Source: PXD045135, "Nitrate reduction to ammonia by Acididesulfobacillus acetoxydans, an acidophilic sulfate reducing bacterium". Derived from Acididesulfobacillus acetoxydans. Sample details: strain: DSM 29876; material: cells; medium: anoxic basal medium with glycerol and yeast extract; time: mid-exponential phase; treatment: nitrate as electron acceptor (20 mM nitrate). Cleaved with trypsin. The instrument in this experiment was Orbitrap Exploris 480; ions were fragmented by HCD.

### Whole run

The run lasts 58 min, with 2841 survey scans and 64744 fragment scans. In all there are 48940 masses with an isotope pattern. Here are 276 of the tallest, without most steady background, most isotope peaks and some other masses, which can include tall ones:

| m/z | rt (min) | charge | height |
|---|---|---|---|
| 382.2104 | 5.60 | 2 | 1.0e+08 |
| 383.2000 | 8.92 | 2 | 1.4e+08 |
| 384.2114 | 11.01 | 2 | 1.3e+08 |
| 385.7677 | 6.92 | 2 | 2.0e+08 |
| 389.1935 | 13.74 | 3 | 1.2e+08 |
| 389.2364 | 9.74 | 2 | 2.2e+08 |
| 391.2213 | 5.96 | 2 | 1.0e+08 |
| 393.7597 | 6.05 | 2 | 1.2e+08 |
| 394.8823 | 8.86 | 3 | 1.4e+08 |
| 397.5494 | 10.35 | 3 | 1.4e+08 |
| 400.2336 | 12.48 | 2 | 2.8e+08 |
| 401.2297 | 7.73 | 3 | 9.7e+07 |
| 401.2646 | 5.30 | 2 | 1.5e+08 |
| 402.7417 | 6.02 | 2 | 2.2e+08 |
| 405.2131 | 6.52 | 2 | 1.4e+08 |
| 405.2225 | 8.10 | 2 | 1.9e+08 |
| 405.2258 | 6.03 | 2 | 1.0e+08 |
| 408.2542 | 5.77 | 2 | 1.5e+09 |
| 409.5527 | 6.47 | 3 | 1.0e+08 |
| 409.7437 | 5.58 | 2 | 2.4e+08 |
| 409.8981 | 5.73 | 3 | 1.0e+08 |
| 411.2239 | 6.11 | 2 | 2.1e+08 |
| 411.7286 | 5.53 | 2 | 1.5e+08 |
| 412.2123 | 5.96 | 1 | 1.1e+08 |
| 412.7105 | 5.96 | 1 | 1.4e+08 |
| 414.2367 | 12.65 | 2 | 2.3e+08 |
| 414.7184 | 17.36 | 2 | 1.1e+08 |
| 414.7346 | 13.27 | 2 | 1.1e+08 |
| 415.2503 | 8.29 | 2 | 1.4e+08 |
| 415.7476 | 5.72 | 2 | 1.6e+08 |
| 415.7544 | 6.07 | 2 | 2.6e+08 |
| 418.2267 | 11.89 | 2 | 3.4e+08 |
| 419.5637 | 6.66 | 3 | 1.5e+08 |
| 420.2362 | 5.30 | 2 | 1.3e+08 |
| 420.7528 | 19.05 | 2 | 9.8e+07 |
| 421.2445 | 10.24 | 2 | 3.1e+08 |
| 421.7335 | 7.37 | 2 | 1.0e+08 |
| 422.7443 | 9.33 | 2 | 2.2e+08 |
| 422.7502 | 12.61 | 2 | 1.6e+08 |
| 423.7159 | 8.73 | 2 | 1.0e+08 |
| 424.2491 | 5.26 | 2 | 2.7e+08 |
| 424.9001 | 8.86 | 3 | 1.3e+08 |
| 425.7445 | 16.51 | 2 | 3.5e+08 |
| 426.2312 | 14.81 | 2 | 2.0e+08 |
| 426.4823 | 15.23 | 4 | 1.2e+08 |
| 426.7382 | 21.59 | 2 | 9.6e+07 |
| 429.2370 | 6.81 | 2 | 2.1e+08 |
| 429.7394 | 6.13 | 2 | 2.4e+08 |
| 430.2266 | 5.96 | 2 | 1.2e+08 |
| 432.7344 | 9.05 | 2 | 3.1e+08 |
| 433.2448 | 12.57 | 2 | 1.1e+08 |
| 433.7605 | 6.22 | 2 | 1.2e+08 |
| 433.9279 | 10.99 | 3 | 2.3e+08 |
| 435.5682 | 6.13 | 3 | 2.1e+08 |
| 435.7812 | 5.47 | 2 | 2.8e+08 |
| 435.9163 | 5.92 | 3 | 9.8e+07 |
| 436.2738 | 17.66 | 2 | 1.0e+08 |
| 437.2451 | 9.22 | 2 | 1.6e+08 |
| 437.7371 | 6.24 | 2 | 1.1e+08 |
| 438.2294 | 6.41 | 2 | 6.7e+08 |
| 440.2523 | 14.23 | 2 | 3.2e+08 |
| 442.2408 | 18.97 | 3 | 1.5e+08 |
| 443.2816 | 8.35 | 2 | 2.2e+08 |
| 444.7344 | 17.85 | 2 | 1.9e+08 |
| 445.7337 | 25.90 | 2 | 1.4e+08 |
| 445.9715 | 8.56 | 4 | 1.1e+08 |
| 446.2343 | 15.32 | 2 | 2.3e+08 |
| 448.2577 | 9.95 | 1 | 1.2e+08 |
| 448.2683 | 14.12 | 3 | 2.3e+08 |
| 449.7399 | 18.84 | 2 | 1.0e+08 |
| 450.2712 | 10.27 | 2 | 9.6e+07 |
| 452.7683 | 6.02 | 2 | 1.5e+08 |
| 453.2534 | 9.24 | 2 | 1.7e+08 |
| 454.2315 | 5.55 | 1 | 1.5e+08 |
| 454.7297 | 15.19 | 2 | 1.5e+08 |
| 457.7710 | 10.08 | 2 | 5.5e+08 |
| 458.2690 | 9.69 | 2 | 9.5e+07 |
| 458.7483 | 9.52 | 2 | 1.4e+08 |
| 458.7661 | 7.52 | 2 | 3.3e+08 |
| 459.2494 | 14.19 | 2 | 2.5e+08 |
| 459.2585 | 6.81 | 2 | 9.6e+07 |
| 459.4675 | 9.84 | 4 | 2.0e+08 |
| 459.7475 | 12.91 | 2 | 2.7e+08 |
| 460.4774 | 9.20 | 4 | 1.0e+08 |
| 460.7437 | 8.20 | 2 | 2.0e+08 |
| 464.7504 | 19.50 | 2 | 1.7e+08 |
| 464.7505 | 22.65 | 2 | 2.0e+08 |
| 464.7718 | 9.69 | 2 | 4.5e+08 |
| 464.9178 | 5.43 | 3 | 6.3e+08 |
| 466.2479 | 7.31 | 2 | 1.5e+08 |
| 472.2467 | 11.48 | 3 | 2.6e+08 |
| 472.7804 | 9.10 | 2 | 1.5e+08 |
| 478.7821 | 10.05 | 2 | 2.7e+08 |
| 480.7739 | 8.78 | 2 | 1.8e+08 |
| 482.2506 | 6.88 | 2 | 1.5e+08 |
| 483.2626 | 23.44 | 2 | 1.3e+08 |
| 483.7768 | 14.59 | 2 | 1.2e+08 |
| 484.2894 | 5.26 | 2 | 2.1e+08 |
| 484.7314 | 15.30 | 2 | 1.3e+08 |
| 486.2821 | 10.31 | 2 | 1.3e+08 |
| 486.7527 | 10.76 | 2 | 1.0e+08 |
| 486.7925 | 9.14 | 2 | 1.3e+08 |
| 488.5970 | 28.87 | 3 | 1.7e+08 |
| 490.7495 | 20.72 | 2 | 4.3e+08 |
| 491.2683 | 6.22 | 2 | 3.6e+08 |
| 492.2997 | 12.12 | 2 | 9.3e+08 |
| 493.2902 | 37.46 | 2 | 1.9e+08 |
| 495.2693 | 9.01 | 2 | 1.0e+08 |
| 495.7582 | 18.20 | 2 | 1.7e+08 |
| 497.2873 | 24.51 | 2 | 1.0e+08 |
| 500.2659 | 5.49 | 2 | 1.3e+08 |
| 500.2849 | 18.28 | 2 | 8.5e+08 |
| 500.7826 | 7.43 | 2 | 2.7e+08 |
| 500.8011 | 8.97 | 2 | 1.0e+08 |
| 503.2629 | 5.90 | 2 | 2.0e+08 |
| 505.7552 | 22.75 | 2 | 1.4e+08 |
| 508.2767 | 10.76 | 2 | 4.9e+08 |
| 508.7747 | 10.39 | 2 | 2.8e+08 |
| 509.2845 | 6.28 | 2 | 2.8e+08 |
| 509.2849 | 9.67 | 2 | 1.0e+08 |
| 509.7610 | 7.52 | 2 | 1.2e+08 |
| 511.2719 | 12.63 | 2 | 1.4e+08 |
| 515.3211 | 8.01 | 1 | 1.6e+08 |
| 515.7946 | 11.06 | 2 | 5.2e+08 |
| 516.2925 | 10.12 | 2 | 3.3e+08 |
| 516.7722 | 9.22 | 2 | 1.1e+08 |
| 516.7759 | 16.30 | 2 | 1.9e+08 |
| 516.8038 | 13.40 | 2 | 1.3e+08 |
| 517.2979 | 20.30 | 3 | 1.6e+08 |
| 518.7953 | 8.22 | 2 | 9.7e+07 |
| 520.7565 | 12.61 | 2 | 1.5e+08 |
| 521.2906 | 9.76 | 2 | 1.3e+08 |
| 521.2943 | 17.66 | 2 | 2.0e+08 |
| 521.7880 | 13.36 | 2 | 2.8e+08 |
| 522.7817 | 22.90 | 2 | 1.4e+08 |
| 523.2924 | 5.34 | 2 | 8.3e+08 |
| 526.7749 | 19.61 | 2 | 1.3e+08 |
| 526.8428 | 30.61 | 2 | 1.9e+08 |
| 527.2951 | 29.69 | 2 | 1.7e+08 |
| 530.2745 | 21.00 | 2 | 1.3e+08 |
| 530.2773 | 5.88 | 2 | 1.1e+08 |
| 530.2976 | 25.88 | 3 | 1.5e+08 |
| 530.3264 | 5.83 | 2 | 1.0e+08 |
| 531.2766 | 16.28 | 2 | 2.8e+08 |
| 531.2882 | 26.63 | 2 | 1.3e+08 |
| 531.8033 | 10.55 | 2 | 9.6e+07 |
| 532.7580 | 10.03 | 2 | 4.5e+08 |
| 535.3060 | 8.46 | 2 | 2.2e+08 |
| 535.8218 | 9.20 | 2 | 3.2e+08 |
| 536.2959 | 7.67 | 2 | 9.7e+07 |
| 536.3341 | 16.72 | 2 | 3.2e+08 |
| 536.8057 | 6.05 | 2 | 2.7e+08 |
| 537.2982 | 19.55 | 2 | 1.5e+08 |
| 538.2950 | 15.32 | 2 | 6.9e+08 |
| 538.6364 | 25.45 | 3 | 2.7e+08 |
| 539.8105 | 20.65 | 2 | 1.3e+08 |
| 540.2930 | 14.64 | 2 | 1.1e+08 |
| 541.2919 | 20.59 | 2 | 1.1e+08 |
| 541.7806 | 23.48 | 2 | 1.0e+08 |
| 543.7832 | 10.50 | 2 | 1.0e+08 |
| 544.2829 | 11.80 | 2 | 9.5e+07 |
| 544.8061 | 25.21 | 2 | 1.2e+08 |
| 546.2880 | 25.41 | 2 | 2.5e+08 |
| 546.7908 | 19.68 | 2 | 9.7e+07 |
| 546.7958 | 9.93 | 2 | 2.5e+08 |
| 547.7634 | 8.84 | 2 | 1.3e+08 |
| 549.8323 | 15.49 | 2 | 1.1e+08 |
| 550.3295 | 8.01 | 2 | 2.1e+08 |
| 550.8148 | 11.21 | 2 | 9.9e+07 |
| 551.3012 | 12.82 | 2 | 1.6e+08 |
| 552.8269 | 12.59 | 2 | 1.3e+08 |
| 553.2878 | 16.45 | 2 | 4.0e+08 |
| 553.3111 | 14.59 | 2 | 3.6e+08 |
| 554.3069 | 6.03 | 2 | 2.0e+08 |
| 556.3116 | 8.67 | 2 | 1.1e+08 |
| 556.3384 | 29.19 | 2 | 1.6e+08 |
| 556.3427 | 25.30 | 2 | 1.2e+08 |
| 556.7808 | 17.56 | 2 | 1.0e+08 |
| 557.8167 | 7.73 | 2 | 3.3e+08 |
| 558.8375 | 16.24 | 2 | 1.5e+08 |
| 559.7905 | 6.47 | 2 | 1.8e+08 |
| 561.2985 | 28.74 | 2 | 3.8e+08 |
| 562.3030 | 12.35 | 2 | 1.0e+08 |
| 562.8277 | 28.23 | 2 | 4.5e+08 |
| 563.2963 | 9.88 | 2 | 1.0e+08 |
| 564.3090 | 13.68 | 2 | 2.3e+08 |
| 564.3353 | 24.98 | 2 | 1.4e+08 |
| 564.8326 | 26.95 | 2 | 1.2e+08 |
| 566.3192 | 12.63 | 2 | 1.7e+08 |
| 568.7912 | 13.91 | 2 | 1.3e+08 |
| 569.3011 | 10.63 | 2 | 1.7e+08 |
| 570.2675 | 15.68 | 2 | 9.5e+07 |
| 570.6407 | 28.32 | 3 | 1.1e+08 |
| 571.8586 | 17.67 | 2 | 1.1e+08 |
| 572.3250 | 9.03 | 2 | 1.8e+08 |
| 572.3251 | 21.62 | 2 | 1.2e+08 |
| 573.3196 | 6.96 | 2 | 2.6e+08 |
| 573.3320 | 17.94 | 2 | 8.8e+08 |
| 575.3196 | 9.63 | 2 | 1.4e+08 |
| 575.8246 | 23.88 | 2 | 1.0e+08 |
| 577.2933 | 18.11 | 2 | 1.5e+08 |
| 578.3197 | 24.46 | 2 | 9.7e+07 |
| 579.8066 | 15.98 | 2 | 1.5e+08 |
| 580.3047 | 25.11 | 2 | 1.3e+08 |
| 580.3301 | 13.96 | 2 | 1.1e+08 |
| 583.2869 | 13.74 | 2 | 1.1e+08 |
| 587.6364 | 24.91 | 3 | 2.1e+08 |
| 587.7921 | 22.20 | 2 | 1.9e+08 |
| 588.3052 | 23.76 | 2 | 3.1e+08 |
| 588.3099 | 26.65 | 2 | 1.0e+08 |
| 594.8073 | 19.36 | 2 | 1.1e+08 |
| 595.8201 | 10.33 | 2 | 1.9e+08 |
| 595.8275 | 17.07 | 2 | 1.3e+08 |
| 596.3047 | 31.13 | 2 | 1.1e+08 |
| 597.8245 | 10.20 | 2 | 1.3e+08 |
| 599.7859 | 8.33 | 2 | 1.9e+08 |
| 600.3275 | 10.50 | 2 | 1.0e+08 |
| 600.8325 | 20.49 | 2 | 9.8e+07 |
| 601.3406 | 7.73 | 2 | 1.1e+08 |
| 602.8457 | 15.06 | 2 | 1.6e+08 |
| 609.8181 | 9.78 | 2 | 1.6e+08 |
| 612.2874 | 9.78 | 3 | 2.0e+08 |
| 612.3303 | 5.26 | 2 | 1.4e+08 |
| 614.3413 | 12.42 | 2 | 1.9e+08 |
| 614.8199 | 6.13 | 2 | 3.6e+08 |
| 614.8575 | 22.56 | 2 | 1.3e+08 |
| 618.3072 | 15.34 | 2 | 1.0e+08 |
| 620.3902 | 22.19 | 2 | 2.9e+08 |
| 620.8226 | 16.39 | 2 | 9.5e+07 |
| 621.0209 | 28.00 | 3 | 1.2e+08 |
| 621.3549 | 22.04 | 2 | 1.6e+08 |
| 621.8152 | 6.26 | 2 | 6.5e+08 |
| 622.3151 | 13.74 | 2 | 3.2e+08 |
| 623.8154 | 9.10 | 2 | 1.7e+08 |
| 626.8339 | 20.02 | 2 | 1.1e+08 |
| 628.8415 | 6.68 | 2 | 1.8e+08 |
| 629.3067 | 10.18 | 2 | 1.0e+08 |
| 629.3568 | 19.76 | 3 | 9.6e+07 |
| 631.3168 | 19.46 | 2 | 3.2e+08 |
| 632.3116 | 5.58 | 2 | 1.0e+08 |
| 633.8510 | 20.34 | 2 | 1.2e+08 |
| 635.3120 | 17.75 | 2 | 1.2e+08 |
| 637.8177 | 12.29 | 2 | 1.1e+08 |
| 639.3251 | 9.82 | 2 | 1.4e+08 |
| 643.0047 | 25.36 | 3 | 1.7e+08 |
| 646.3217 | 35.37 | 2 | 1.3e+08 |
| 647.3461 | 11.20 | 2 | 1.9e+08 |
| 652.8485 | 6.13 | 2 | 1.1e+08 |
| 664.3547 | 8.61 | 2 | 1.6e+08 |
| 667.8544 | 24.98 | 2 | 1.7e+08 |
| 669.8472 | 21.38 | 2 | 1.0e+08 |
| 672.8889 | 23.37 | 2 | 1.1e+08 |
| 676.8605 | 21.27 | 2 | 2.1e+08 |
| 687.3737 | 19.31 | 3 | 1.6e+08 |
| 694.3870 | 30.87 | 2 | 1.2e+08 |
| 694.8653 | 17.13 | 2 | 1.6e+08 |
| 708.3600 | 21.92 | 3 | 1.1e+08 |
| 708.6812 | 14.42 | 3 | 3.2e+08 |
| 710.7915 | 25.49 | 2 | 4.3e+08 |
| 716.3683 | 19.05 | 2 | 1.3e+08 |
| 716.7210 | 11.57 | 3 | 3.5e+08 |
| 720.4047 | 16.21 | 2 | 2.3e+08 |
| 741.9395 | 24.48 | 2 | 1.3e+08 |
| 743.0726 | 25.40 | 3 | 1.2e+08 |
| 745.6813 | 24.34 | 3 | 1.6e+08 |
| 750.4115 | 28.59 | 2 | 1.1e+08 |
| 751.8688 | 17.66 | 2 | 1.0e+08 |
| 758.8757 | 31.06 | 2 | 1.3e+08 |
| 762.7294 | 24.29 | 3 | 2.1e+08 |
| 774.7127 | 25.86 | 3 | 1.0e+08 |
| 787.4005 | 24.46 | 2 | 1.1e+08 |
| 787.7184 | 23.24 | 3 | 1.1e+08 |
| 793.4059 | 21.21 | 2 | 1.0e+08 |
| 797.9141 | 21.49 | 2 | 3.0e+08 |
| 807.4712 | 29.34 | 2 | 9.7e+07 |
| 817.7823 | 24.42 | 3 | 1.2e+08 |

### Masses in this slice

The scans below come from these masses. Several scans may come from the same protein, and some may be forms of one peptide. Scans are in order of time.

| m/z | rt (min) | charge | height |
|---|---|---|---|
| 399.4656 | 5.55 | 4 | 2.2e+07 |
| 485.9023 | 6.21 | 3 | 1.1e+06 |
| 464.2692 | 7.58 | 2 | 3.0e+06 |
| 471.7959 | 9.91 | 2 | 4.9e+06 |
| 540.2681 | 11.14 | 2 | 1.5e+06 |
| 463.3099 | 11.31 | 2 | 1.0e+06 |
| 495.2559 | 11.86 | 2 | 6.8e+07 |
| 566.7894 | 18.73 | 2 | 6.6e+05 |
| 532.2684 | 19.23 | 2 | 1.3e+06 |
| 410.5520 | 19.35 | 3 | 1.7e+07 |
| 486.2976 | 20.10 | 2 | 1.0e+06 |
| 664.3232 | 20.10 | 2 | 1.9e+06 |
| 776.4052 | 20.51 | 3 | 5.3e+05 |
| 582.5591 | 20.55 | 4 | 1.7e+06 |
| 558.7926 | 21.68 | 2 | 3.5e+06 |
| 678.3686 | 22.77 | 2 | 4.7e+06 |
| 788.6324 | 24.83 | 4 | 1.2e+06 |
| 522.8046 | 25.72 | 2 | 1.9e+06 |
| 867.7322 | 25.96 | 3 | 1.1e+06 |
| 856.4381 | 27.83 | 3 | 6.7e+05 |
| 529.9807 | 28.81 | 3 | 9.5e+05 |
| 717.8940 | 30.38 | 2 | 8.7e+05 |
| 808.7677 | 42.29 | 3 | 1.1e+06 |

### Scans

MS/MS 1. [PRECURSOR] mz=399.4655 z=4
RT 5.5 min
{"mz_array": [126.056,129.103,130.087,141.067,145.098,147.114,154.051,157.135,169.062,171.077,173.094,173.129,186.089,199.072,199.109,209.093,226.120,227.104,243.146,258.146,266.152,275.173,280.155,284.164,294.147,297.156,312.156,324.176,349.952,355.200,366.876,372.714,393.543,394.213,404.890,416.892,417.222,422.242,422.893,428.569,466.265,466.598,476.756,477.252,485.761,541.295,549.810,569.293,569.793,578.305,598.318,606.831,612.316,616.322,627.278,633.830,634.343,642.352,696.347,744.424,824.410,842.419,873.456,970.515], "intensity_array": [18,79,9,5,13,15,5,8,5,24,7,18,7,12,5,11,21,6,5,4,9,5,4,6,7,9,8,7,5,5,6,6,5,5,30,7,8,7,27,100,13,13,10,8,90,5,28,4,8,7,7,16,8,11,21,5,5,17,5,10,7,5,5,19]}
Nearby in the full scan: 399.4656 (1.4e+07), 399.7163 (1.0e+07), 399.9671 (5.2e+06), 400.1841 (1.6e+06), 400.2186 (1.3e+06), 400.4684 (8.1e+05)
Suggested sequence: KFAMGEPTPYLVNK (confidence 0.35)
Source protein: Aspartate carbamoyltransferase (DEACI_0289, A0A8S0Y0B3), if the peptide is right
Explained peaks:
129.10  y1-H2O
130.09  y1-NH3
147.11  y1
243.15  y2-H2O
466.27  y8^2+

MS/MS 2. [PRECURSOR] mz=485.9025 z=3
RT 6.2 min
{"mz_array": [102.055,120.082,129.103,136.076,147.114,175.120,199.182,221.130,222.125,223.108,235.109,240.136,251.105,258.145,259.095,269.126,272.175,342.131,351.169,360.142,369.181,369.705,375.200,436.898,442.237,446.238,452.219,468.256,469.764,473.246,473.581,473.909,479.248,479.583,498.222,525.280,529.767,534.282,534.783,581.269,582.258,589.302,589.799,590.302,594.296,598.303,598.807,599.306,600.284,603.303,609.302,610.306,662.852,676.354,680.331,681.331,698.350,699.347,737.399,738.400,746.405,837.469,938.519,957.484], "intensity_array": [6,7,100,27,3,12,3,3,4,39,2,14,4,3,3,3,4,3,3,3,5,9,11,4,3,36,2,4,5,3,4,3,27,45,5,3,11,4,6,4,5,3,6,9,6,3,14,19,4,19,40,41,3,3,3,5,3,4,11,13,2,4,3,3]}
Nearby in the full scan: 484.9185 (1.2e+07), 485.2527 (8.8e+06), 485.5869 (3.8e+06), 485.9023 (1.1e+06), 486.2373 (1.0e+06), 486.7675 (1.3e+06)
Suggested sequence: SYFTGSHDGKTQK (confidence 0.90)
Source protein: UvrABC system protein C (uvrC, A0A8S0WFL5)
Explained peaks:
120.08  F immonium
129.10  y1-H2O
136.08  Y immonium
147.11  y1
223.11  a2
251.11  b2
258.15  y2-NH3
479.25  y9^2+
529.77  y10^2+
582.26  b11-H2O^2+
594.30  y11-H2O^2+
603.30  y11^2+
957.48  y9

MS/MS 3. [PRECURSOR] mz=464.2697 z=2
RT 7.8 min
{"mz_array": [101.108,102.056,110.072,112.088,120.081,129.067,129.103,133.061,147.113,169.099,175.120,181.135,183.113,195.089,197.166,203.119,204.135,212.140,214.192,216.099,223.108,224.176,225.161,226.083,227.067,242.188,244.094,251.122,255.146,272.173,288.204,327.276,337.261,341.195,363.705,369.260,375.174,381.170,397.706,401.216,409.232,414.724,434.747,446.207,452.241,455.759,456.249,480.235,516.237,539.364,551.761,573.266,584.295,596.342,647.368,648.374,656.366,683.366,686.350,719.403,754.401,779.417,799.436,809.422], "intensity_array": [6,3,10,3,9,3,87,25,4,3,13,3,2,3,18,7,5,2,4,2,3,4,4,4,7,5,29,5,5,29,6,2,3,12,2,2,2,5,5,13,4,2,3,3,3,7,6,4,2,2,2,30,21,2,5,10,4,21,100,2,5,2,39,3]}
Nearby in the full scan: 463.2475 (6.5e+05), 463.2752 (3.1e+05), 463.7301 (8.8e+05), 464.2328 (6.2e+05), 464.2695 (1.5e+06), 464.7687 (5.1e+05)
Suggested sequence: KILGDEPR (confidence 0.99)
Source protein: L-serine deaminase (DEACI_0847, A0A8S0WQN3)
Explained peaks:
101.11  a1
102.06  E immonium
112.09  R-NH3 immonium
175.12  y1
214.19  a2
224.18  b2-H2O
225.16  b2-NH3
242.19  b2
255.15  y2-NH3
272.17  y2
327.28  a3
337.26  b3-H2O
401.22  y3
455.76  p-NH3^2+
573.27  y5
656.37  b6
686.35  y6
799.44  y7

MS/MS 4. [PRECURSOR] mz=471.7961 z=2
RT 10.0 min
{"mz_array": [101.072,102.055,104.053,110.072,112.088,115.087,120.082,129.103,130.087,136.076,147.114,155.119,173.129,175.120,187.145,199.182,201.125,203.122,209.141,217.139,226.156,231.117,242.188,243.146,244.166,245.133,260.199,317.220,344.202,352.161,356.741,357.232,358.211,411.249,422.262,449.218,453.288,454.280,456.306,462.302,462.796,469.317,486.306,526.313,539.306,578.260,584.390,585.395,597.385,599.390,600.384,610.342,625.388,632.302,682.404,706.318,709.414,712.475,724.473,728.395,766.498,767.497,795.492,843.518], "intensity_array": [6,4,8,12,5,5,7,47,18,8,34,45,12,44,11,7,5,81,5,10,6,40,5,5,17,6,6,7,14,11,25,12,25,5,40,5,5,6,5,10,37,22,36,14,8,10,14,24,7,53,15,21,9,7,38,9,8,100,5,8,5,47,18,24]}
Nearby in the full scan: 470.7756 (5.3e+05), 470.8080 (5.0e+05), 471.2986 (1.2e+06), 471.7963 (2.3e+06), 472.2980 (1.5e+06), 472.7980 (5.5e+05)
Suggested sequence: VMLIKNPK (confidence 0.99)
Source protein: Exopolysaccharide biosynthesis protein (DEACI_2536, A0A8S0XC12)
Explained peaks:
104.05  M immonium
129.10  y1-H2O
130.09  y1-NH3
147.11  y1
203.12  a2
217.14  internal ML-CO
226.16  y2-H2O
231.12  b2
242.19  internal IK
243.15  internal KN
244.17  y2
245.13  internal ML
344.20  b3
356.74  y6^2+
358.21  y3
422.26  y7^2+
453.29  internal IKNP
462.80  p-H2O^2+
469.32  internal LIKN
486.31  y4
599.39  y5
682.40  b6-NH3
712.48  y6
843.52  y7
Probably mixed in: HVDPEQVAQHVR/3 at m/z 472.25, with y1 175.12, b3 352.16, y3 411.25, b4 449.22, y4 539.31, b5 578.26, y5 610.34, b6 706.32, y6 709.41

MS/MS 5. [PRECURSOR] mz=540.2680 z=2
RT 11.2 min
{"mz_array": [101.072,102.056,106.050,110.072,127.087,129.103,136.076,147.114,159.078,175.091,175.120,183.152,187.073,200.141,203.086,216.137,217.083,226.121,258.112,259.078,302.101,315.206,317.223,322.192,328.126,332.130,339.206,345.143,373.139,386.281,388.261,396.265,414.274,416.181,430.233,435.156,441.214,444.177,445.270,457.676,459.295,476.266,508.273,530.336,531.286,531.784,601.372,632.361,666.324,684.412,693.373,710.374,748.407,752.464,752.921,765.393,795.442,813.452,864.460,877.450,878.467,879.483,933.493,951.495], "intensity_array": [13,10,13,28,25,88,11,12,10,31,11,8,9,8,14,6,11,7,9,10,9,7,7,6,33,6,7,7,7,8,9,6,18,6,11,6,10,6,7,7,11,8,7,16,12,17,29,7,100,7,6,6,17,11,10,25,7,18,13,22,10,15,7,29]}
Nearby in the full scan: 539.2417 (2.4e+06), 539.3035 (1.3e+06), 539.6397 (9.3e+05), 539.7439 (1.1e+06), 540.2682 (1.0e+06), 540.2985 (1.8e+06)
Suggested sequence: AMEM(ox)AAAAGLK (confidence 0.99)
Source protein: L-serine deaminase (DEACI_0847, A0A8S0WQN3)
Explained peaks:
102.06  E immonium
129.10  y1-H2O
147.11  y1
175.09  a2
203.09  b2
317.22  y3
332.13  b3
388.26  y4
459.30  y5
508.27  p-CH4SO^2+
530.34  y6
601.37  y7
684.41  y8-CH4SO
748.41  y8
813.45  y9-CH4SO
877.45  y9
Probably mixed in: KSVVPQLHGD/2 at m/z 540.30, with b2 216.14, b3 315.21, y3 328.13, b4 414.27, y4 441.21, y6 666.32, y7 765.39, y8 864.46, y9 951.50

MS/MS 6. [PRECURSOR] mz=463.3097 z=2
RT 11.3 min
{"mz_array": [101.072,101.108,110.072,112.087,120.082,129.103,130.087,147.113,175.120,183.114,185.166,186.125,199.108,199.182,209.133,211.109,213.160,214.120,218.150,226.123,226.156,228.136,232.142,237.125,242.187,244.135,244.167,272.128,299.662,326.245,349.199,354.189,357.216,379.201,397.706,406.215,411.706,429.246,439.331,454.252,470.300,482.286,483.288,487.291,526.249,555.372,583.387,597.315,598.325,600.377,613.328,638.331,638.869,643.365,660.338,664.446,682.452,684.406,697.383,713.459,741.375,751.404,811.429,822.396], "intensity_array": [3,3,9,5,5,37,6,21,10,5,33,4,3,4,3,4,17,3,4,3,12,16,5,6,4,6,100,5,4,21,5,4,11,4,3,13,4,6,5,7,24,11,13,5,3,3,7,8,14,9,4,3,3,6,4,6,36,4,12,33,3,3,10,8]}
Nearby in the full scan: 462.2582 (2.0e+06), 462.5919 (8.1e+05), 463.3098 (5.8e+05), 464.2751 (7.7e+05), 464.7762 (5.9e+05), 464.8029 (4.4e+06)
Suggested sequence: VILIKDPK (confidence 0.99)
Source protein: a variant or close relative of Exopolysaccharide biosynthesis protein (DEACI_2536, A0A8S0XC12)
Explained peaks:
101.11  K immonium
129.10  y1-H2O
130.09  y1-NH3
147.11  y1
185.17  a2
213.16  b2
226.16  y2-H2O
242.19  internal IK
244.17  y2
326.25  b3
357.22  internal IKD
439.33  b4
470.30  internal LIKD
487.29  y4
600.38  y5
664.45  b6-H2O
682.45  b6
713.46  y6

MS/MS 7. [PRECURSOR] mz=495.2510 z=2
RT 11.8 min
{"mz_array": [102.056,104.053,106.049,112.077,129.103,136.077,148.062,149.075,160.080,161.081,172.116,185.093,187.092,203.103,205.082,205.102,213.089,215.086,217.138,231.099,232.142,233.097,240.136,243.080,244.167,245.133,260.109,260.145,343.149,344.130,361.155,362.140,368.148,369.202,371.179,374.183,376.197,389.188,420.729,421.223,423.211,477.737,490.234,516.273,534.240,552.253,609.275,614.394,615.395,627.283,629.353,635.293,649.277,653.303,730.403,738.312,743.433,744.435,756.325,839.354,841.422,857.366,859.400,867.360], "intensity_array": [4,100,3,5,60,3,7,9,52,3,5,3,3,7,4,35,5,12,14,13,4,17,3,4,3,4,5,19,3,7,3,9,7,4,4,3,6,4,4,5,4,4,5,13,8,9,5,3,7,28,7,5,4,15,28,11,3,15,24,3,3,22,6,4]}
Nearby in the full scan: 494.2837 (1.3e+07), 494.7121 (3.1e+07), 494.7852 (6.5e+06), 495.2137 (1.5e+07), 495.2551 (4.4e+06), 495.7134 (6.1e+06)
Suggested sequence: MQTIFHGR (confidence 0.90)
Source protein: Aspartate carbamoyltransferase (DEACI_0289, A0A8S0Y0B3)
Explained peaks:
104.05  M immonium
232.14  y2
243.08  b2-NH3
260.11  b2
343.15  b3-H2O
344.13  b3-NH3
361.16  b3
369.20  y3
371.18  b6-NH3^2+
420.73  y7-H2O^2+
421.22  y7-NH3^2+
516.27  y4
629.35  y5
730.40  y6
Probably mixed in: MTEMKYGE/2 at m/z 494.71, with y1 148.06, y2 205.08, b2 233.10, b3 362.14, y3 368.15, y5 627.28, y6 756.33

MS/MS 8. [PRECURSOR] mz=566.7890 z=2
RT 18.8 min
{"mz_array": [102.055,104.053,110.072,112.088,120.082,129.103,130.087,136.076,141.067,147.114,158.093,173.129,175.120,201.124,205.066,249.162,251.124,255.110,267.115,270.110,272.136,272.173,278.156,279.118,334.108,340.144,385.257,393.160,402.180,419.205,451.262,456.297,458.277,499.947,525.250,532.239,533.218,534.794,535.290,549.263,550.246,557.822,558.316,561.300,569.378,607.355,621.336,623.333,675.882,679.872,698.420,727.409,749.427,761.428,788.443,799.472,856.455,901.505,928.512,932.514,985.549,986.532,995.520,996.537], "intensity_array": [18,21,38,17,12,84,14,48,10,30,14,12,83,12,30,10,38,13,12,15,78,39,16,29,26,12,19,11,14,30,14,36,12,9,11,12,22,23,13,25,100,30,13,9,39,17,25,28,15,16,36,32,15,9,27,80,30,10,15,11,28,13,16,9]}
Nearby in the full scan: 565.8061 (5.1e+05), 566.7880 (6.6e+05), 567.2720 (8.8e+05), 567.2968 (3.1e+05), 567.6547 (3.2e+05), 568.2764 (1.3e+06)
Suggested sequence: M(ox)GETELAIPR (confidence 0.99)
Source protein: Mutator family transposase (DEACI_1235, A0A8S0WF14)
Explained peaks:
102.06  E immonium
104.05  M immonium
112.09  R-NH3 immonium
141.07  b2-CH4SO
158.09  y1-NH3
175.12  y1
205.07  b2
270.11  b3-CH4SO
272.17  y2
334.11  b3
385.26  y3
456.30  y4
569.38  y5
698.42  y6
799.47  y7
928.51  y8

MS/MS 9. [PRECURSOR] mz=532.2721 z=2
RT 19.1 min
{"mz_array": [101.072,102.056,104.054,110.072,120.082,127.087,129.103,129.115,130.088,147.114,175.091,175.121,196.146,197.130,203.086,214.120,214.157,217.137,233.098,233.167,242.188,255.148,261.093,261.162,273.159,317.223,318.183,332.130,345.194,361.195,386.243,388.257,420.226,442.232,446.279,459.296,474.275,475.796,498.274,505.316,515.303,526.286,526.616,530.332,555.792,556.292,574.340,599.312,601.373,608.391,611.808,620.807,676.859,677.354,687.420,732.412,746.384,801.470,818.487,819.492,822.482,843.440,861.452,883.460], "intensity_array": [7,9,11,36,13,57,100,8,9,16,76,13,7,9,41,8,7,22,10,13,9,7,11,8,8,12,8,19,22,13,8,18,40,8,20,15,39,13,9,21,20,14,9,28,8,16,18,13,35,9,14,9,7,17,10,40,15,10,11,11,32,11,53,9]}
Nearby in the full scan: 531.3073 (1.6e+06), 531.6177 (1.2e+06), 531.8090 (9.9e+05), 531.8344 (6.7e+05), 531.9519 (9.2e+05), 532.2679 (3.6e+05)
Against scan 5, this peptide measures about 15.99 Da lighter. Shared peaks include that scan's b2, b3, y1, y3, y4, y5, y6 and y7. Shifted by that mass: scan 5's y8 to 732.41, y9 to 861.45.
Suggested sequence: AMEMAAAAGLK (confidence 0.99)
Source protein: L-serine deaminase (DEACI_0847, A0A8S0WQN3)
Explained peaks:
102.06  E immonium
104.05  M immonium
129.10  y1-H2O
130.09  y1-NH3
147.11  y1
175.09  a2
203.09  b2
214.12  internal AAA
242.19  y2-H2O
317.22  y3
332.13  b3
388.26  y4
459.30  y5
530.33  y6
601.37  y7
732.41  y8
843.44  y9-H2O
861.45  y9

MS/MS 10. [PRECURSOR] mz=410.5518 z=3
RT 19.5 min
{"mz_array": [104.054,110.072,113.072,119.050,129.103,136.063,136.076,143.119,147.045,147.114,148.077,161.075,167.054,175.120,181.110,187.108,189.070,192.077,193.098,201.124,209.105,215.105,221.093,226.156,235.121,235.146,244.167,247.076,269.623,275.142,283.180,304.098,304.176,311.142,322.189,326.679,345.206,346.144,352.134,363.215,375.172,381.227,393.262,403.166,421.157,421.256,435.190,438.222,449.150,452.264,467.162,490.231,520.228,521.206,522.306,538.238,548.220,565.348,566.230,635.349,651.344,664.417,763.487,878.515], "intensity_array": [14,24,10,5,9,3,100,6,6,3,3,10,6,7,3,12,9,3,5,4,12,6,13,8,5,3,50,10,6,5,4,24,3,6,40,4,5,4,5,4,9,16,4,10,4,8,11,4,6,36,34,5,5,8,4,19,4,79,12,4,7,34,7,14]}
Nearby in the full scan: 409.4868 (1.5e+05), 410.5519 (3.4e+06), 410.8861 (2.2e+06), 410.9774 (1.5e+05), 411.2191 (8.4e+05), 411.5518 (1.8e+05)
Suggested sequence: YGMDVVLAHPK (confidence 0.99)
Source protein: Aspartate carbamoyltransferase (DEACI_0289, A0A8S0Y0B3)
Explained peaks:
104.05  M immonium
110.07  H immonium
129.10  y1-H2O
136.08  Y immonium
147.11  y1
161.08  internal GM-CO
181.11  internal AH-CO
187.11  internal DV-CO
189.07  internal GM
193.10  a2
209.11  internal AH
215.11  internal DV
221.09  b2
226.16  y2-H2O
235.12  internal HP
244.17  y2
247.08  internal MD
283.18  y5^2+
304.10  internal GMD
322.19  internal LAH
346.14  internal MDV
352.13  b3
363.22  y3-H2O
381.23  y3
403.17  internal GMDV
421.26  internal VLAH
449.15  b4-H2O
452.26  y4
467.16  b4
538.24  a5
548.22  b5-H2O
565.35  y5
566.23  b5
664.42  y6
763.49  y7
878.52  y8

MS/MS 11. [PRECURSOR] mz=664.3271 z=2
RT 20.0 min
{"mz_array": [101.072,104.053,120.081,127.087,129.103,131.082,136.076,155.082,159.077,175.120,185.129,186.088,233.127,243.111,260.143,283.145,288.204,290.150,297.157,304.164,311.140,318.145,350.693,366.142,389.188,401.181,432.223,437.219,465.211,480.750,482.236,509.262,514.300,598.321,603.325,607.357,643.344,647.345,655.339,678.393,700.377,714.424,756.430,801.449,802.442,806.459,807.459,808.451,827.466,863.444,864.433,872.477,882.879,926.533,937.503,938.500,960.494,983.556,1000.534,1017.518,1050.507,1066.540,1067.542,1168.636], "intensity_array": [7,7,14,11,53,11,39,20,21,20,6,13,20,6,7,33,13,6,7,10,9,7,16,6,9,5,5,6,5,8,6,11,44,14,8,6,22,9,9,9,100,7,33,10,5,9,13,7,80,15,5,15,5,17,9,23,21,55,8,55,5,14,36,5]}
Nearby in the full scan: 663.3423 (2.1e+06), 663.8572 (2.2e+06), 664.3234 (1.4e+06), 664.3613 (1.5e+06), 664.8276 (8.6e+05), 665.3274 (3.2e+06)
Suggested sequence: YFGPYPNATAAR (confidence 0.99)
Source protein: UvrABC system protein C (uvrC, A0A8S0WFL5)
Explained peaks:
120.08  F immonium
136.08  Y immonium
175.12  y1
283.15  a2
311.14  b2
318.15  internal GPY
350.69  y7^2+
432.22  y8^2+
437.22  a4
465.21  b4
480.75  y9^2+
509.26  y10^2+
603.33  y6
700.38  y7
863.44  y8
960.49  y9
1017.52  y10
Probably mixed in: SAGQGVALEPELR/2 at m/z 663.86, with b2 159.08, y2 288.20, b5 401.18, y4 514.30, y5 643.34, y6 756.43, y7 827.47, y8 926.53, y9 983.56, y11 1168.64

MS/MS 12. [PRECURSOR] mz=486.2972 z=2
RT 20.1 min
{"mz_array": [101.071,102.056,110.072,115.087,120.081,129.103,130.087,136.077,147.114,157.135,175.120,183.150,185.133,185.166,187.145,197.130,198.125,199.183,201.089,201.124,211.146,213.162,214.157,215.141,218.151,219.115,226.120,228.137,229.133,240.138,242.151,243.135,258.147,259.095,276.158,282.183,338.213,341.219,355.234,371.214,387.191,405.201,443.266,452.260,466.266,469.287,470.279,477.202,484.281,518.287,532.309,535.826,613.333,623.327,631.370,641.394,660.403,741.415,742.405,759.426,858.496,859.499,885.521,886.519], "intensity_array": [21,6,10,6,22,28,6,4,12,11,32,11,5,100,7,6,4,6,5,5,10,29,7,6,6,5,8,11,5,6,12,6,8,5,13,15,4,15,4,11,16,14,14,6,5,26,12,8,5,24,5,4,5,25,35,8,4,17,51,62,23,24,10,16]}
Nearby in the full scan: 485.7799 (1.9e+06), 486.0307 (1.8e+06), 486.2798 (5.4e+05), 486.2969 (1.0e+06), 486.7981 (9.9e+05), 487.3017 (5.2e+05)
Suggested sequence: IVQLLEEK (confidence 0.99)
Source protein: UvrABC system protein C (uvrC, A0A8S0WFL5)
Explained peaks:
101.07  Q immonium
102.06  E immonium
129.10  y1-H2O
130.09  y1-NH3
147.11  y1
185.17  a2
213.16  b2
214.16  internal QL-CO
215.14  internal LE-CO
228.14  internal VQ
242.15  internal QL
243.14  internal LE
258.15  y2-H2O
259.10  internal EE
276.16  y2
341.22  b3
355.23  internal QLL
371.21  y6-H2O^2+
387.19  y3-H2O
405.20  y3
484.28  internal QLLE
518.29  y4
631.37  y5
741.42  y6-H2O
742.41  y6-NH3
759.43  y6
858.50  y7
859.50  y7 M+1

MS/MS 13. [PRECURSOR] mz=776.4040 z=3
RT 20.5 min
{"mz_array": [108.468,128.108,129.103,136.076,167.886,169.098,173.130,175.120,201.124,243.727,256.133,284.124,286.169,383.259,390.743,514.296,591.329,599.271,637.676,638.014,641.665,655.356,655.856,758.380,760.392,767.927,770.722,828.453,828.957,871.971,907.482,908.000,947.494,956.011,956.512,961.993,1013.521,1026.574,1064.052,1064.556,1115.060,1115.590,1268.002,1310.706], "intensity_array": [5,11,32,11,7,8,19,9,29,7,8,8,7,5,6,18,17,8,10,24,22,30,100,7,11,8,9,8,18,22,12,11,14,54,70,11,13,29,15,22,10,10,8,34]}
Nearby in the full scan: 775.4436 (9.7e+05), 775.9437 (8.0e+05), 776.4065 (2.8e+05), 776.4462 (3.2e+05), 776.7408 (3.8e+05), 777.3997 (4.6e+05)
Suggested sequence: VTTDPASGIEIQNIQGHSFKGK (confidence 0.90)
Source protein: Exopolysaccharide biosynthesis protein (DEACI_2536, A0A8S0XC12)
Explained peaks:
129.10  y1-H2O
173.13  a2
201.12  b2
256.13  internal PAS
284.12  internal DPA
770.72  p-NH3^3+
828.45  y15^2+
871.97  y16^2+
907.48  y17^2+
947.49  y18-NH3^2+
956.01  y18^2+
956.51  y18^2+ M+1
1013.52  y19^2+
1064.05  y20^2+
1064.56  y20^2+ M+1
1115.59  y10

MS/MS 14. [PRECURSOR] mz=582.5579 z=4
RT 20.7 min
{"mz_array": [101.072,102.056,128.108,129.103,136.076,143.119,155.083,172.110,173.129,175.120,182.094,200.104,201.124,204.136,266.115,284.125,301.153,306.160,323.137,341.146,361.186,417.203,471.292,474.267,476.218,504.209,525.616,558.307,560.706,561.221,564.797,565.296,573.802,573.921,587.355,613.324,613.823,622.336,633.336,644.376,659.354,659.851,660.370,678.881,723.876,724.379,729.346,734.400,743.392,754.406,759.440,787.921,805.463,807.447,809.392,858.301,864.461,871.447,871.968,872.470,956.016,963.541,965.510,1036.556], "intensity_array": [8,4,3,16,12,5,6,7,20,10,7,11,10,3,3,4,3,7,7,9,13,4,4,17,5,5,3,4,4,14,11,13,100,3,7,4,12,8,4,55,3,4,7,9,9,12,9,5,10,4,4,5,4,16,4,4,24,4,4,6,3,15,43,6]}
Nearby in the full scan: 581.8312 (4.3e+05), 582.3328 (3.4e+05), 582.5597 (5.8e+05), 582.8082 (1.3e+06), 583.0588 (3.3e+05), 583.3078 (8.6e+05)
The same neutral mass as scan 13, in a different charge state and at about the same time. The peaks in common include that scan's b2, y16^2+ and y18^2+.
Suggested sequence: VTTDPASGIEIQNIQGHSFKGK (confidence 0.90)
Source protein: Exopolysaccharide biosynthesis protein (DEACI_2536, A0A8S0XC12)
Explained peaks:
101.07  Q immonium
102.06  E immonium
129.10  y1-H2O
173.13  a2
201.12  b2
204.14  y2
417.20  b4
558.31  y10^2+
613.32  y11-H2O^2+
613.82  y11-NH3^2+
622.34  y11^2+
678.88  y12^2+
729.35  b8
734.40  y13-H2O^2+
743.39  y13^2+
871.45  y8-NH3
871.97  y16^2+
872.47  y16^2+ M+1
956.02  y18^2+

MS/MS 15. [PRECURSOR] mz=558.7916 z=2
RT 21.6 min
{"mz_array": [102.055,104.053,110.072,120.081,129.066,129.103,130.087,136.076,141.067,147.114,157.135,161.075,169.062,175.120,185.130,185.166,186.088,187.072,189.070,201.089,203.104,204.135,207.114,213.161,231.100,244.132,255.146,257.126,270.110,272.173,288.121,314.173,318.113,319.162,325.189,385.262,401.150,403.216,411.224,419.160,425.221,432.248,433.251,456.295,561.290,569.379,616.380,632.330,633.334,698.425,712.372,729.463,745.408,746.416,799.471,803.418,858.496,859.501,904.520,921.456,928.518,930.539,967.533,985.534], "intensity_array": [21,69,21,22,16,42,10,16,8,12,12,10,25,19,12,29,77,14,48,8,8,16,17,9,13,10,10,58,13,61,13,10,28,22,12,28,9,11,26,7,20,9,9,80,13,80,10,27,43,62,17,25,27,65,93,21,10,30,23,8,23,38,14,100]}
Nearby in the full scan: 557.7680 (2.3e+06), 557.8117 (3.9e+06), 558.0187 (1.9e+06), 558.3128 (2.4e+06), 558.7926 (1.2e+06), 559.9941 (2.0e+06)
Against scan 8, the neutral mass is about 15.99 Da lighter. Shared peaks include that scan's y1, y2, y4, y5, y6, y7 and y8. Shifted by that mass: scan 8's b2 to 189.07, b3 to 318.11.
Suggested sequence: MGETELAIPR (confidence 0.99)
Source protein: Mutator family transposase (DEACI_1235, A0A8S0WF14)
Explained peaks:
102.06  E immonium
104.05  M immonium
157.14  internal LA-CO
161.08  a2
169.06  internal GE-H2O
175.12  y1
185.13  internal LA
187.07  internal GE
189.07  b2
203.10  internal ET-CO
231.10  internal ET
255.15  y2-NH3
270.11  internal GET-H2O
272.17  y2
288.12  internal GET
314.17  internal ELA
318.11  b3
401.15  b4-H2O
419.16  b4
456.30  y4
569.38  y5
698.43  y6
799.47  y7
928.52  y8
967.53  y9-H2O
985.53  y9
Probably mixed in: GQAIIAEIDGK/2 at m/z 557.81, with y1 147.11, b2 186.09, y2 204.14, b3 257.13, y3 319.16, y4 432.25, y5 561.29, y6 632.33, y7 745.41, y8 858.50

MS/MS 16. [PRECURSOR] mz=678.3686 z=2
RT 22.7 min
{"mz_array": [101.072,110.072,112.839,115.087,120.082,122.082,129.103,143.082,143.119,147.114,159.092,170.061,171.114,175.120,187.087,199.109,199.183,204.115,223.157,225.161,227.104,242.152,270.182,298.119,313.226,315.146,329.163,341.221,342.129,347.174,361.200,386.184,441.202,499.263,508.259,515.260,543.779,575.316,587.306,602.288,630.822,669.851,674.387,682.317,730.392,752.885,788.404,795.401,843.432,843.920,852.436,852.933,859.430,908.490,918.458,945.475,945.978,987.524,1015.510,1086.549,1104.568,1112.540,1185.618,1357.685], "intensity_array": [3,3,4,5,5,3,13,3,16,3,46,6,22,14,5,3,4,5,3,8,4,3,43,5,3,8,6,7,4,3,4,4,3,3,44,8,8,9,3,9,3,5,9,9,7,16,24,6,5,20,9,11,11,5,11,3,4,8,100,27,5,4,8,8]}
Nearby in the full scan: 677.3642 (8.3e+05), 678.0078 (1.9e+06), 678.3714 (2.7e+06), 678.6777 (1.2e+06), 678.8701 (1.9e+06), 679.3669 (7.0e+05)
Suggested sequence: GIVAPEDVAEVTR (confidence 0.99)
Source protein: Selenide, water dikinase (selD, A0A8S0VYD3)
Explained peaks:
143.12  a2
171.11  b2
175.12  y1
199.11  internal PE-CO
227.10  internal PE
270.18  b3
313.23  a4
341.22  b4
342.13  internal PED
441.20  internal PEDV
508.26  y9^2+
543.78  y10^2+
575.32  y5
669.85  p-NH3^2+
674.39  y6
918.46  y8
1015.51  y9
1086.55  y10
1185.62  y11
Probably mixed in: AAWQAFPSWKEKSPQDR/3 at m/z 678.01, with b2 143.08, b3 329.16, y4 515.26, y5 602.29, y6 730.39, y7 859.43, y8 987.52, y11 1357.69

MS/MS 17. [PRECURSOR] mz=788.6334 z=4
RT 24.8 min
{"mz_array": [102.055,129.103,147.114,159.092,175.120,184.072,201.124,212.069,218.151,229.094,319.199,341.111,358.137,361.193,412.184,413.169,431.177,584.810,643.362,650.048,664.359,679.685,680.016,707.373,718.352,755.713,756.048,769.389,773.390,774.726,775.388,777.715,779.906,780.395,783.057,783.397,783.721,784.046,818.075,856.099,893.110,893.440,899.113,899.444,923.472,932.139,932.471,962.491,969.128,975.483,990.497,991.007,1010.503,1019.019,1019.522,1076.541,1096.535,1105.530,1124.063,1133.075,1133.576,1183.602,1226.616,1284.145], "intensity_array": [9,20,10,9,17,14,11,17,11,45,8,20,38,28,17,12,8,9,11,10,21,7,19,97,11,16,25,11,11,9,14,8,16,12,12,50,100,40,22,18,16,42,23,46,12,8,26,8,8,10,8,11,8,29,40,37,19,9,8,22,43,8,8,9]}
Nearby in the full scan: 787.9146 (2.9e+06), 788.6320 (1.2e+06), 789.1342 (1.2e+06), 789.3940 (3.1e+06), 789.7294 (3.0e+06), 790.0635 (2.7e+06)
Suggested sequence: NNEVEDSVIDGPHSIVYDEAENRIHTAK (confidence 0.90)
Source protein: Aspartate carbamoyltransferase (DEACI_0289, A0A8S0Y0B3)
Explained peaks:
102.06  E immonium
129.10  y1-H2O
147.11  y1
201.12  y2-NH3
212.07  b2-NH3
218.15  y2
229.09  b2
319.20  y3
341.11  b3-NH3
358.14  b3
431.18  internal VEDS
584.81  y10^2+
679.69  y18^3+
755.71  y20^3+
756.05  y20^3+ M+1
773.39  y13^2+
856.10  y23^3+
899.11  y24^3+
899.44  y24^3+ M+1
932.14  y25^3+
932.47  y25^3+ M+1
990.50  y17^2+
991.01  y17^2+ M+1
1010.50  y18-NH3^2+
1019.02  y18^2+
1019.52  y18^2+ M+1
1076.54  y19^2+
1124.06  y20-H2O^2+
1133.08  y20^2+
1133.58  y20^2+ M+1

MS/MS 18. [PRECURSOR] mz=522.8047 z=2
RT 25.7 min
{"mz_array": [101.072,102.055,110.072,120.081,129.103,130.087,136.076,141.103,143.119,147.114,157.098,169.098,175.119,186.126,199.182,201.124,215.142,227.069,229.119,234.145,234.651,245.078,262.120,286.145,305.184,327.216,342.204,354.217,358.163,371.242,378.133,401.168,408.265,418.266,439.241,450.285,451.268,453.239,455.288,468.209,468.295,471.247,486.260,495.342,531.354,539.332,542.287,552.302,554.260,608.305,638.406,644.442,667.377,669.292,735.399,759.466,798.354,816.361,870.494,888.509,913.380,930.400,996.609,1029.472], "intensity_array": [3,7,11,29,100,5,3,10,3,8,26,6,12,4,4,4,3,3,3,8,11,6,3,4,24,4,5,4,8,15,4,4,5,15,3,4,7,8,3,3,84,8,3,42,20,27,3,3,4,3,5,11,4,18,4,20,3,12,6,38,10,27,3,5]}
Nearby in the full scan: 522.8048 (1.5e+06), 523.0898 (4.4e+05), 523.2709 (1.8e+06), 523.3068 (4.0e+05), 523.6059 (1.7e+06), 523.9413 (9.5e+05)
Suggested sequence: GVEDILIASK (confidence 0.99)
Source protein: Mutator family transposase (DEACI_1235, A0A8S0WF14)
Explained peaks:
102.06  E immonium
129.10  a2
130.09  y1-NH3
147.11  y1
157.10  b2
234.15  y2
286.15  b3
305.18  y3
342.20  internal DIL
358.16  internal EDI
401.17  b4
418.27  y4
455.29  internal DILI
471.25  internal EDIL
531.35  y5
644.44  y6
759.47  y7
870.49  y8-H2O
888.51  y8
Probably mixed in: KYFDDFNVAPPVR/3 at m/z 523.27, with y1 175.12, y3 371.24, y4 468.30, y5 539.33, y6 638.41, b5 669.29, b6 816.36, b7 930.40, b8 1029.47

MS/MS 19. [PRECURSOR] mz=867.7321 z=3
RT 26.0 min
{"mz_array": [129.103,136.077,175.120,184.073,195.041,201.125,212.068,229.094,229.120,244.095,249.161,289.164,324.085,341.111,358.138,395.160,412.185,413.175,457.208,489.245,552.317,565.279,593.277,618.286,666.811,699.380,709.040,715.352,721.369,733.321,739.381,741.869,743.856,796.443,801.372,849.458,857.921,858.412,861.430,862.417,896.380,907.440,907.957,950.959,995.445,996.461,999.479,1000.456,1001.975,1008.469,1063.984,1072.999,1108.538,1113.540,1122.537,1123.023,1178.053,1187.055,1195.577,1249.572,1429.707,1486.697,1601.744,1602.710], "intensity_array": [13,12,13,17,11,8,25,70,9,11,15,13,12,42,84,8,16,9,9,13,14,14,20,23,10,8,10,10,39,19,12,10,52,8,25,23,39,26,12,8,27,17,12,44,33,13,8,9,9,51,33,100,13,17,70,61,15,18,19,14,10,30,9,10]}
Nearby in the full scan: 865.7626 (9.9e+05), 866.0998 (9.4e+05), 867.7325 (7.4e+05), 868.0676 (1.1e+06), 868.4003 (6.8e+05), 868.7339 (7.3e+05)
Compared with scan 17, the neutral mass is about 550.33 Da lighter. Recurring here: that scan's b2 and b3. Moved by the same mass, divided by the ion's charge: scan 17's y18^2+ to 743.86 (y13^2+ here), y19^2+ to 801.37 (y14^2+ here), y20^2+ to 857.92 (y15^2+ here).
Suggested sequence: NNEVEDSVIDGPHSIVYDEAENR (confidence 0.99)
Source protein: Aspartate carbamoyltransferase (DEACI_0289, A0A8S0Y0B3)
Explained peaks:
136.08  Y immonium
175.12  y1
201.13  internal SI
212.07  b2-NH3
229.09  b2
229.12  internal EV
244.10  internal NE
289.16  y2
341.11  b3-NH3
358.14  b3
457.21  b4
489.25  y4
618.29  y5
666.81  y11^2+
715.35  y12^2+
733.32  y6
743.86  y13^2+
801.37  y14^2+
857.92  y15^2+
896.38  y7
907.44  y16^2+
950.96  y17^2+
995.45  y8
999.48  y18-H2O^2+
1000.46  b9
1008.47  y18^2+
1063.98  y19-H2O^2+
1073.00  y19^2+
1108.54  y9
1113.54  y20-H2O^2+
1122.54  y20^2+
1178.05  y21-H2O^2+
1187.06  y21^2+
1195.58  y10
1429.71  y12
1486.70  y13
1601.74  y14

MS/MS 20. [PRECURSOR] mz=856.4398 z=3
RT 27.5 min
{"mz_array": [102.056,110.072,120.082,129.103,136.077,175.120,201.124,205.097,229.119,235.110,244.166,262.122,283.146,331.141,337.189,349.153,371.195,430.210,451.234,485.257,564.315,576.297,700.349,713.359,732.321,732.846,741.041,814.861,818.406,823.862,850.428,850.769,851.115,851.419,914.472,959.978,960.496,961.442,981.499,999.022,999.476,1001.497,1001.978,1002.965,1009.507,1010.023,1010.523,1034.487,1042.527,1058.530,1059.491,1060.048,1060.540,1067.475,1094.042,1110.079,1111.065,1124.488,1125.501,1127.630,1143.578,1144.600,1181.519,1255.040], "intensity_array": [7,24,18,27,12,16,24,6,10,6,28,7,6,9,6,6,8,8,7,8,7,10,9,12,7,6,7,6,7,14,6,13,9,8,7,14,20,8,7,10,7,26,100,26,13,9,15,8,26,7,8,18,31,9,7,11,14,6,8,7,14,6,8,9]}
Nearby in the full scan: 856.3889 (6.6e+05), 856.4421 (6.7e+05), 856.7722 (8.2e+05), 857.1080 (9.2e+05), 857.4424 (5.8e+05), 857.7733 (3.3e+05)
Suggested sequence: FGGSVTVTDNEEEAYRGANIVIPK picked at isotope +1 (confidence 0.90)
Source protein: Aspartate carbamoyltransferase (DEACI_0289, A0A8S0Y0B3)
Explained peaks:
102.06  E immonium
120.08  F immonium
129.10  y1-H2O
136.08  Y immonium
205.10  b2
244.17  y2
262.12  b3
331.14  b4-H2O
349.15  b4
430.21  b5-H2O
850.43  p-NH3^3+
850.77  p-NH3^3+ M+1
959.98  y17^2+
961.44  b10-NH3
1009.51  y18^2+
1060.05  y19^2+
1060.54  y19^2+ M+1

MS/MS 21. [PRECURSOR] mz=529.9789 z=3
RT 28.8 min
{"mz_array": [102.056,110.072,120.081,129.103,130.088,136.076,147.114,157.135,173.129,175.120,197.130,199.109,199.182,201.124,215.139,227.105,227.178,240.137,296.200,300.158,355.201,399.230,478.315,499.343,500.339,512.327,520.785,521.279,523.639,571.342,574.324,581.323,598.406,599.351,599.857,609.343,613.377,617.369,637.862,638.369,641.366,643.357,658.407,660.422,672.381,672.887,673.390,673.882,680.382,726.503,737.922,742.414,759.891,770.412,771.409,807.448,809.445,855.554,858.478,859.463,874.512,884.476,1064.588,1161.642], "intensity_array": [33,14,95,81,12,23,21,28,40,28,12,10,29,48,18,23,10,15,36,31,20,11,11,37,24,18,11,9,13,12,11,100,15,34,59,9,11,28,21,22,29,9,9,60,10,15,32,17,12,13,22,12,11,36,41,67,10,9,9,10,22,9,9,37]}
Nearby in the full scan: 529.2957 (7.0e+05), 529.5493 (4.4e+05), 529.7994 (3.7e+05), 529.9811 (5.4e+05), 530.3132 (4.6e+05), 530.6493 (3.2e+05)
Suggested sequence: LSLLPEKPGVYLMK (confidence 0.99)
Source protein: UvrABC system protein C (uvrC, A0A8S0WFL5)
Explained peaks:
102.06  E immonium
129.10  y1-H2O
130.09  y1-NH3
136.08  Y immonium
147.11  y1
173.13  a2
201.12  b2
296.20  b3-H2O
355.20  internal PEK
581.32  y10^2+
599.35  b11^2+
637.86  y11^2+
638.37  y11^2+ M+1
737.92  y13^2+
807.45  y7
1064.59  y9
1161.64  y10
Probably mixed in: LRLEEEFGGEVEKVPVKR/4 at m/z 529.30, with y1 175.12, y5 598.41, b5 641.37, y6 726.50, b6 770.41

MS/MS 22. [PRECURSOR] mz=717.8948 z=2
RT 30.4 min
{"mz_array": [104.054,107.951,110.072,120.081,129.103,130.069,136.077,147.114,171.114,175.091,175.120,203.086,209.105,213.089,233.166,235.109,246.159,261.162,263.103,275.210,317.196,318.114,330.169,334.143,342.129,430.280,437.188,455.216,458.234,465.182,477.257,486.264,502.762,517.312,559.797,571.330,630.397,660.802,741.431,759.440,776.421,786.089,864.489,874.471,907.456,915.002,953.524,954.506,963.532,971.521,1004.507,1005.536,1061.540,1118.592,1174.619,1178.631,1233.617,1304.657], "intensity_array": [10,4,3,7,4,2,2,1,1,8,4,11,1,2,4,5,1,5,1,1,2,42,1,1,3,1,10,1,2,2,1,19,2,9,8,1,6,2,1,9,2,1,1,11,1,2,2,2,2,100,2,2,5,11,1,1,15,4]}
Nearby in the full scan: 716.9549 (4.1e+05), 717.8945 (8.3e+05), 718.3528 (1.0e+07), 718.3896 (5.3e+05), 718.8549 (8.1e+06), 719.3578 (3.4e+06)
Suggested sequence: LFIGPMSASELAAK (confidence 0.90)
Source protein: Exopolysaccharide biosynthesis protein (DEACI_2536, A0A8S0XC12)
Explained peaks:
104.05  M immonium
120.08  F immonium
129.10  y1-H2O
147.11  y1
233.17  a2
261.16  b2
502.76  y10^2+
776.42  y8
907.46  y9
1004.51  y10
1061.54  y11
1174.62  y12
1304.66  y13-NH3
Probably mixed in: MADFPDEISLAAR/2 at m/z 718.35, with y1 175.12, b2 203.09, y2 246.16, y3 317.20, b3 318.11, y4 430.28, b4 465.18, y5 517.31, y6 630.40, y7 759.44, y8 874.47, y9 971.52, y10 1118.59, y11 1233.62

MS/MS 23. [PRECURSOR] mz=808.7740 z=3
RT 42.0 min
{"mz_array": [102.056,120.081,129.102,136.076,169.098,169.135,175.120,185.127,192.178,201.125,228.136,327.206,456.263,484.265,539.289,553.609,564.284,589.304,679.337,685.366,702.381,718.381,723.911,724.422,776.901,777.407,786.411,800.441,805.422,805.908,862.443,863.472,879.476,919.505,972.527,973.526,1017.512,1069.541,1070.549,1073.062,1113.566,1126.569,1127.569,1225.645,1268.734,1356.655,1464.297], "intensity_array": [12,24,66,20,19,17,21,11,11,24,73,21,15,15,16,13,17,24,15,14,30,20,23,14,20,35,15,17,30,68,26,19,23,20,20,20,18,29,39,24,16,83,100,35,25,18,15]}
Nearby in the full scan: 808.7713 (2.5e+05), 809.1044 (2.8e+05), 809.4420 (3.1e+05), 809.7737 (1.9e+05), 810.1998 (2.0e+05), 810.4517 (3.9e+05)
Suggested sequence: INVFDILGPVMVGPSSSHTAGAVR (confidence 0.90)
Source protein: L-serine deaminase (DEACI_0847, A0A8S0WQN3)
Explained peaks:
120.08  F immonium
175.12  y1
228.14  b2
327.21  b3
456.26  b4-H2O
484.27  internal PVMVG
589.30  b5
685.37  b6-NH3
702.38  b6
776.90  y16^2+
777.41  y16^2+ M+1
805.42  y17^2+
1069.54  y11
1126.57  y12
1127.57  y12 M+1
1225.65  y13
1356.66  y14

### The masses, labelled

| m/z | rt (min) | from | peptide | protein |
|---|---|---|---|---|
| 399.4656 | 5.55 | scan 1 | KFAMGEPTPYLVNK (only a guess) | Aspartate carbamoyltransferase (A0A8S0Y0B3), if the peptide is right |
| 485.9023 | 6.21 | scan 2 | SYFTGSHDGKTQK | uvrC |
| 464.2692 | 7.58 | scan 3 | KILGDEPR | L-serine deaminase (A0A8S0WQN3) |
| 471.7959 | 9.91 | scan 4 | VMLIKNPK | Exopolysaccharide biosynthesis protein (A0A8S0XC12) |
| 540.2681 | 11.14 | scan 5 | AMEM(ox)AAAAGLK | L-serine deaminase (A0A8S0WQN3) |
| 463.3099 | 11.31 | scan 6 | VILIKDPK | a variant or close relative of Exopolysaccharide biosynthesis protein (A0A8S0XC12) |
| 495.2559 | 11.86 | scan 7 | MQTIFHGR | Aspartate carbamoyltransferase (A0A8S0Y0B3) |
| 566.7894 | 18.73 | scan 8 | M(ox)GETELAIPR | Mutator family transposase (A0A8S0WF14) |
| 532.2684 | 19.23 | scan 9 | AMEMAAAAGLK | L-serine deaminase (A0A8S0WQN3) |
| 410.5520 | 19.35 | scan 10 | YGMDVVLAHPK | Aspartate carbamoyltransferase (A0A8S0Y0B3) |
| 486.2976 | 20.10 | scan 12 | IVQLLEEK | uvrC |
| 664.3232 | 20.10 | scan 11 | YFGPYPNATAAR | uvrC |
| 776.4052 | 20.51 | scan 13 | VTTDPASGIEIQNIQGHSFKGK | Exopolysaccharide biosynthesis protein (A0A8S0XC12) |
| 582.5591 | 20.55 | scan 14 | VTTDPASGIEIQNIQGHSFKGK | Exopolysaccharide biosynthesis protein (A0A8S0XC12) |
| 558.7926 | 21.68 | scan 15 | MGETELAIPR | Mutator family transposase (A0A8S0WF14) |
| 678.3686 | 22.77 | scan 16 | GIVAPEDVAEVTR | selD |
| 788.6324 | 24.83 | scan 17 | NNEVEDSVIDGPHSIVYDEAENRIHTAK | Aspartate carbamoyltransferase (A0A8S0Y0B3) |
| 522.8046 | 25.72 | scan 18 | GVEDILIASK | Mutator family transposase (A0A8S0WF14) |
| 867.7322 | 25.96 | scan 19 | NNEVEDSVIDGPHSIVYDEAENR | Aspartate carbamoyltransferase (A0A8S0Y0B3) |
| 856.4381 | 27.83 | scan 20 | FGGSVTVTDNEEEAYRGANIVIPK picked at isotope +1 | Aspartate carbamoyltransferase (A0A8S0Y0B3) |
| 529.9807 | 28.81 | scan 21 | LSLLPEKPGVYLMK | uvrC |
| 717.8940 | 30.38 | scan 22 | LFIGPMSASELAAK | Exopolysaccharide biosynthesis protein (A0A8S0XC12) |
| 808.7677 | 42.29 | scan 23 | INVFDILGPVMVGPSSSHTAGAVR | L-serine deaminase (A0A8S0WQN3) |

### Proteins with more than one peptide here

- Scans 2, 11, 12 and 21: 4 peptides of UvrABC system protein C (uvrC, A0A8S0WFL5). These scans cover residues 28-41, 62-74, 144-155 and 217-224 of its 620 residues.
- Scans 3, 5, 9 and 23: 3 peptides of L-serine deaminase (DEACI_0847, A0A8S0WQN3). These scans cover residues 4-27, 34-41 and 81-91 of its 223 residues.
- Scans 4, 6, 13, 14 and 22: 4 peptides of Exopolysaccharide biosynthesis protein (DEACI_2536, A0A8S0XC12) or of its close relatives.
- Scans 7, 10, 17, 19 and 20: 5 peptides of Aspartate carbamoyltransferase (DEACI_0289, A0A8S0Y0B3). These scans cover residues 1-8, 190-200, 219-242 and 298-325 of its 335 residues. Scan 1 may belong here too.
- Scans 8, 15 and 18: 2 peptides of Mutator family transposase (DEACI_1235, A0A8S0WF14). These scans cover residues 74-83 and 223-232 of its 403 residues.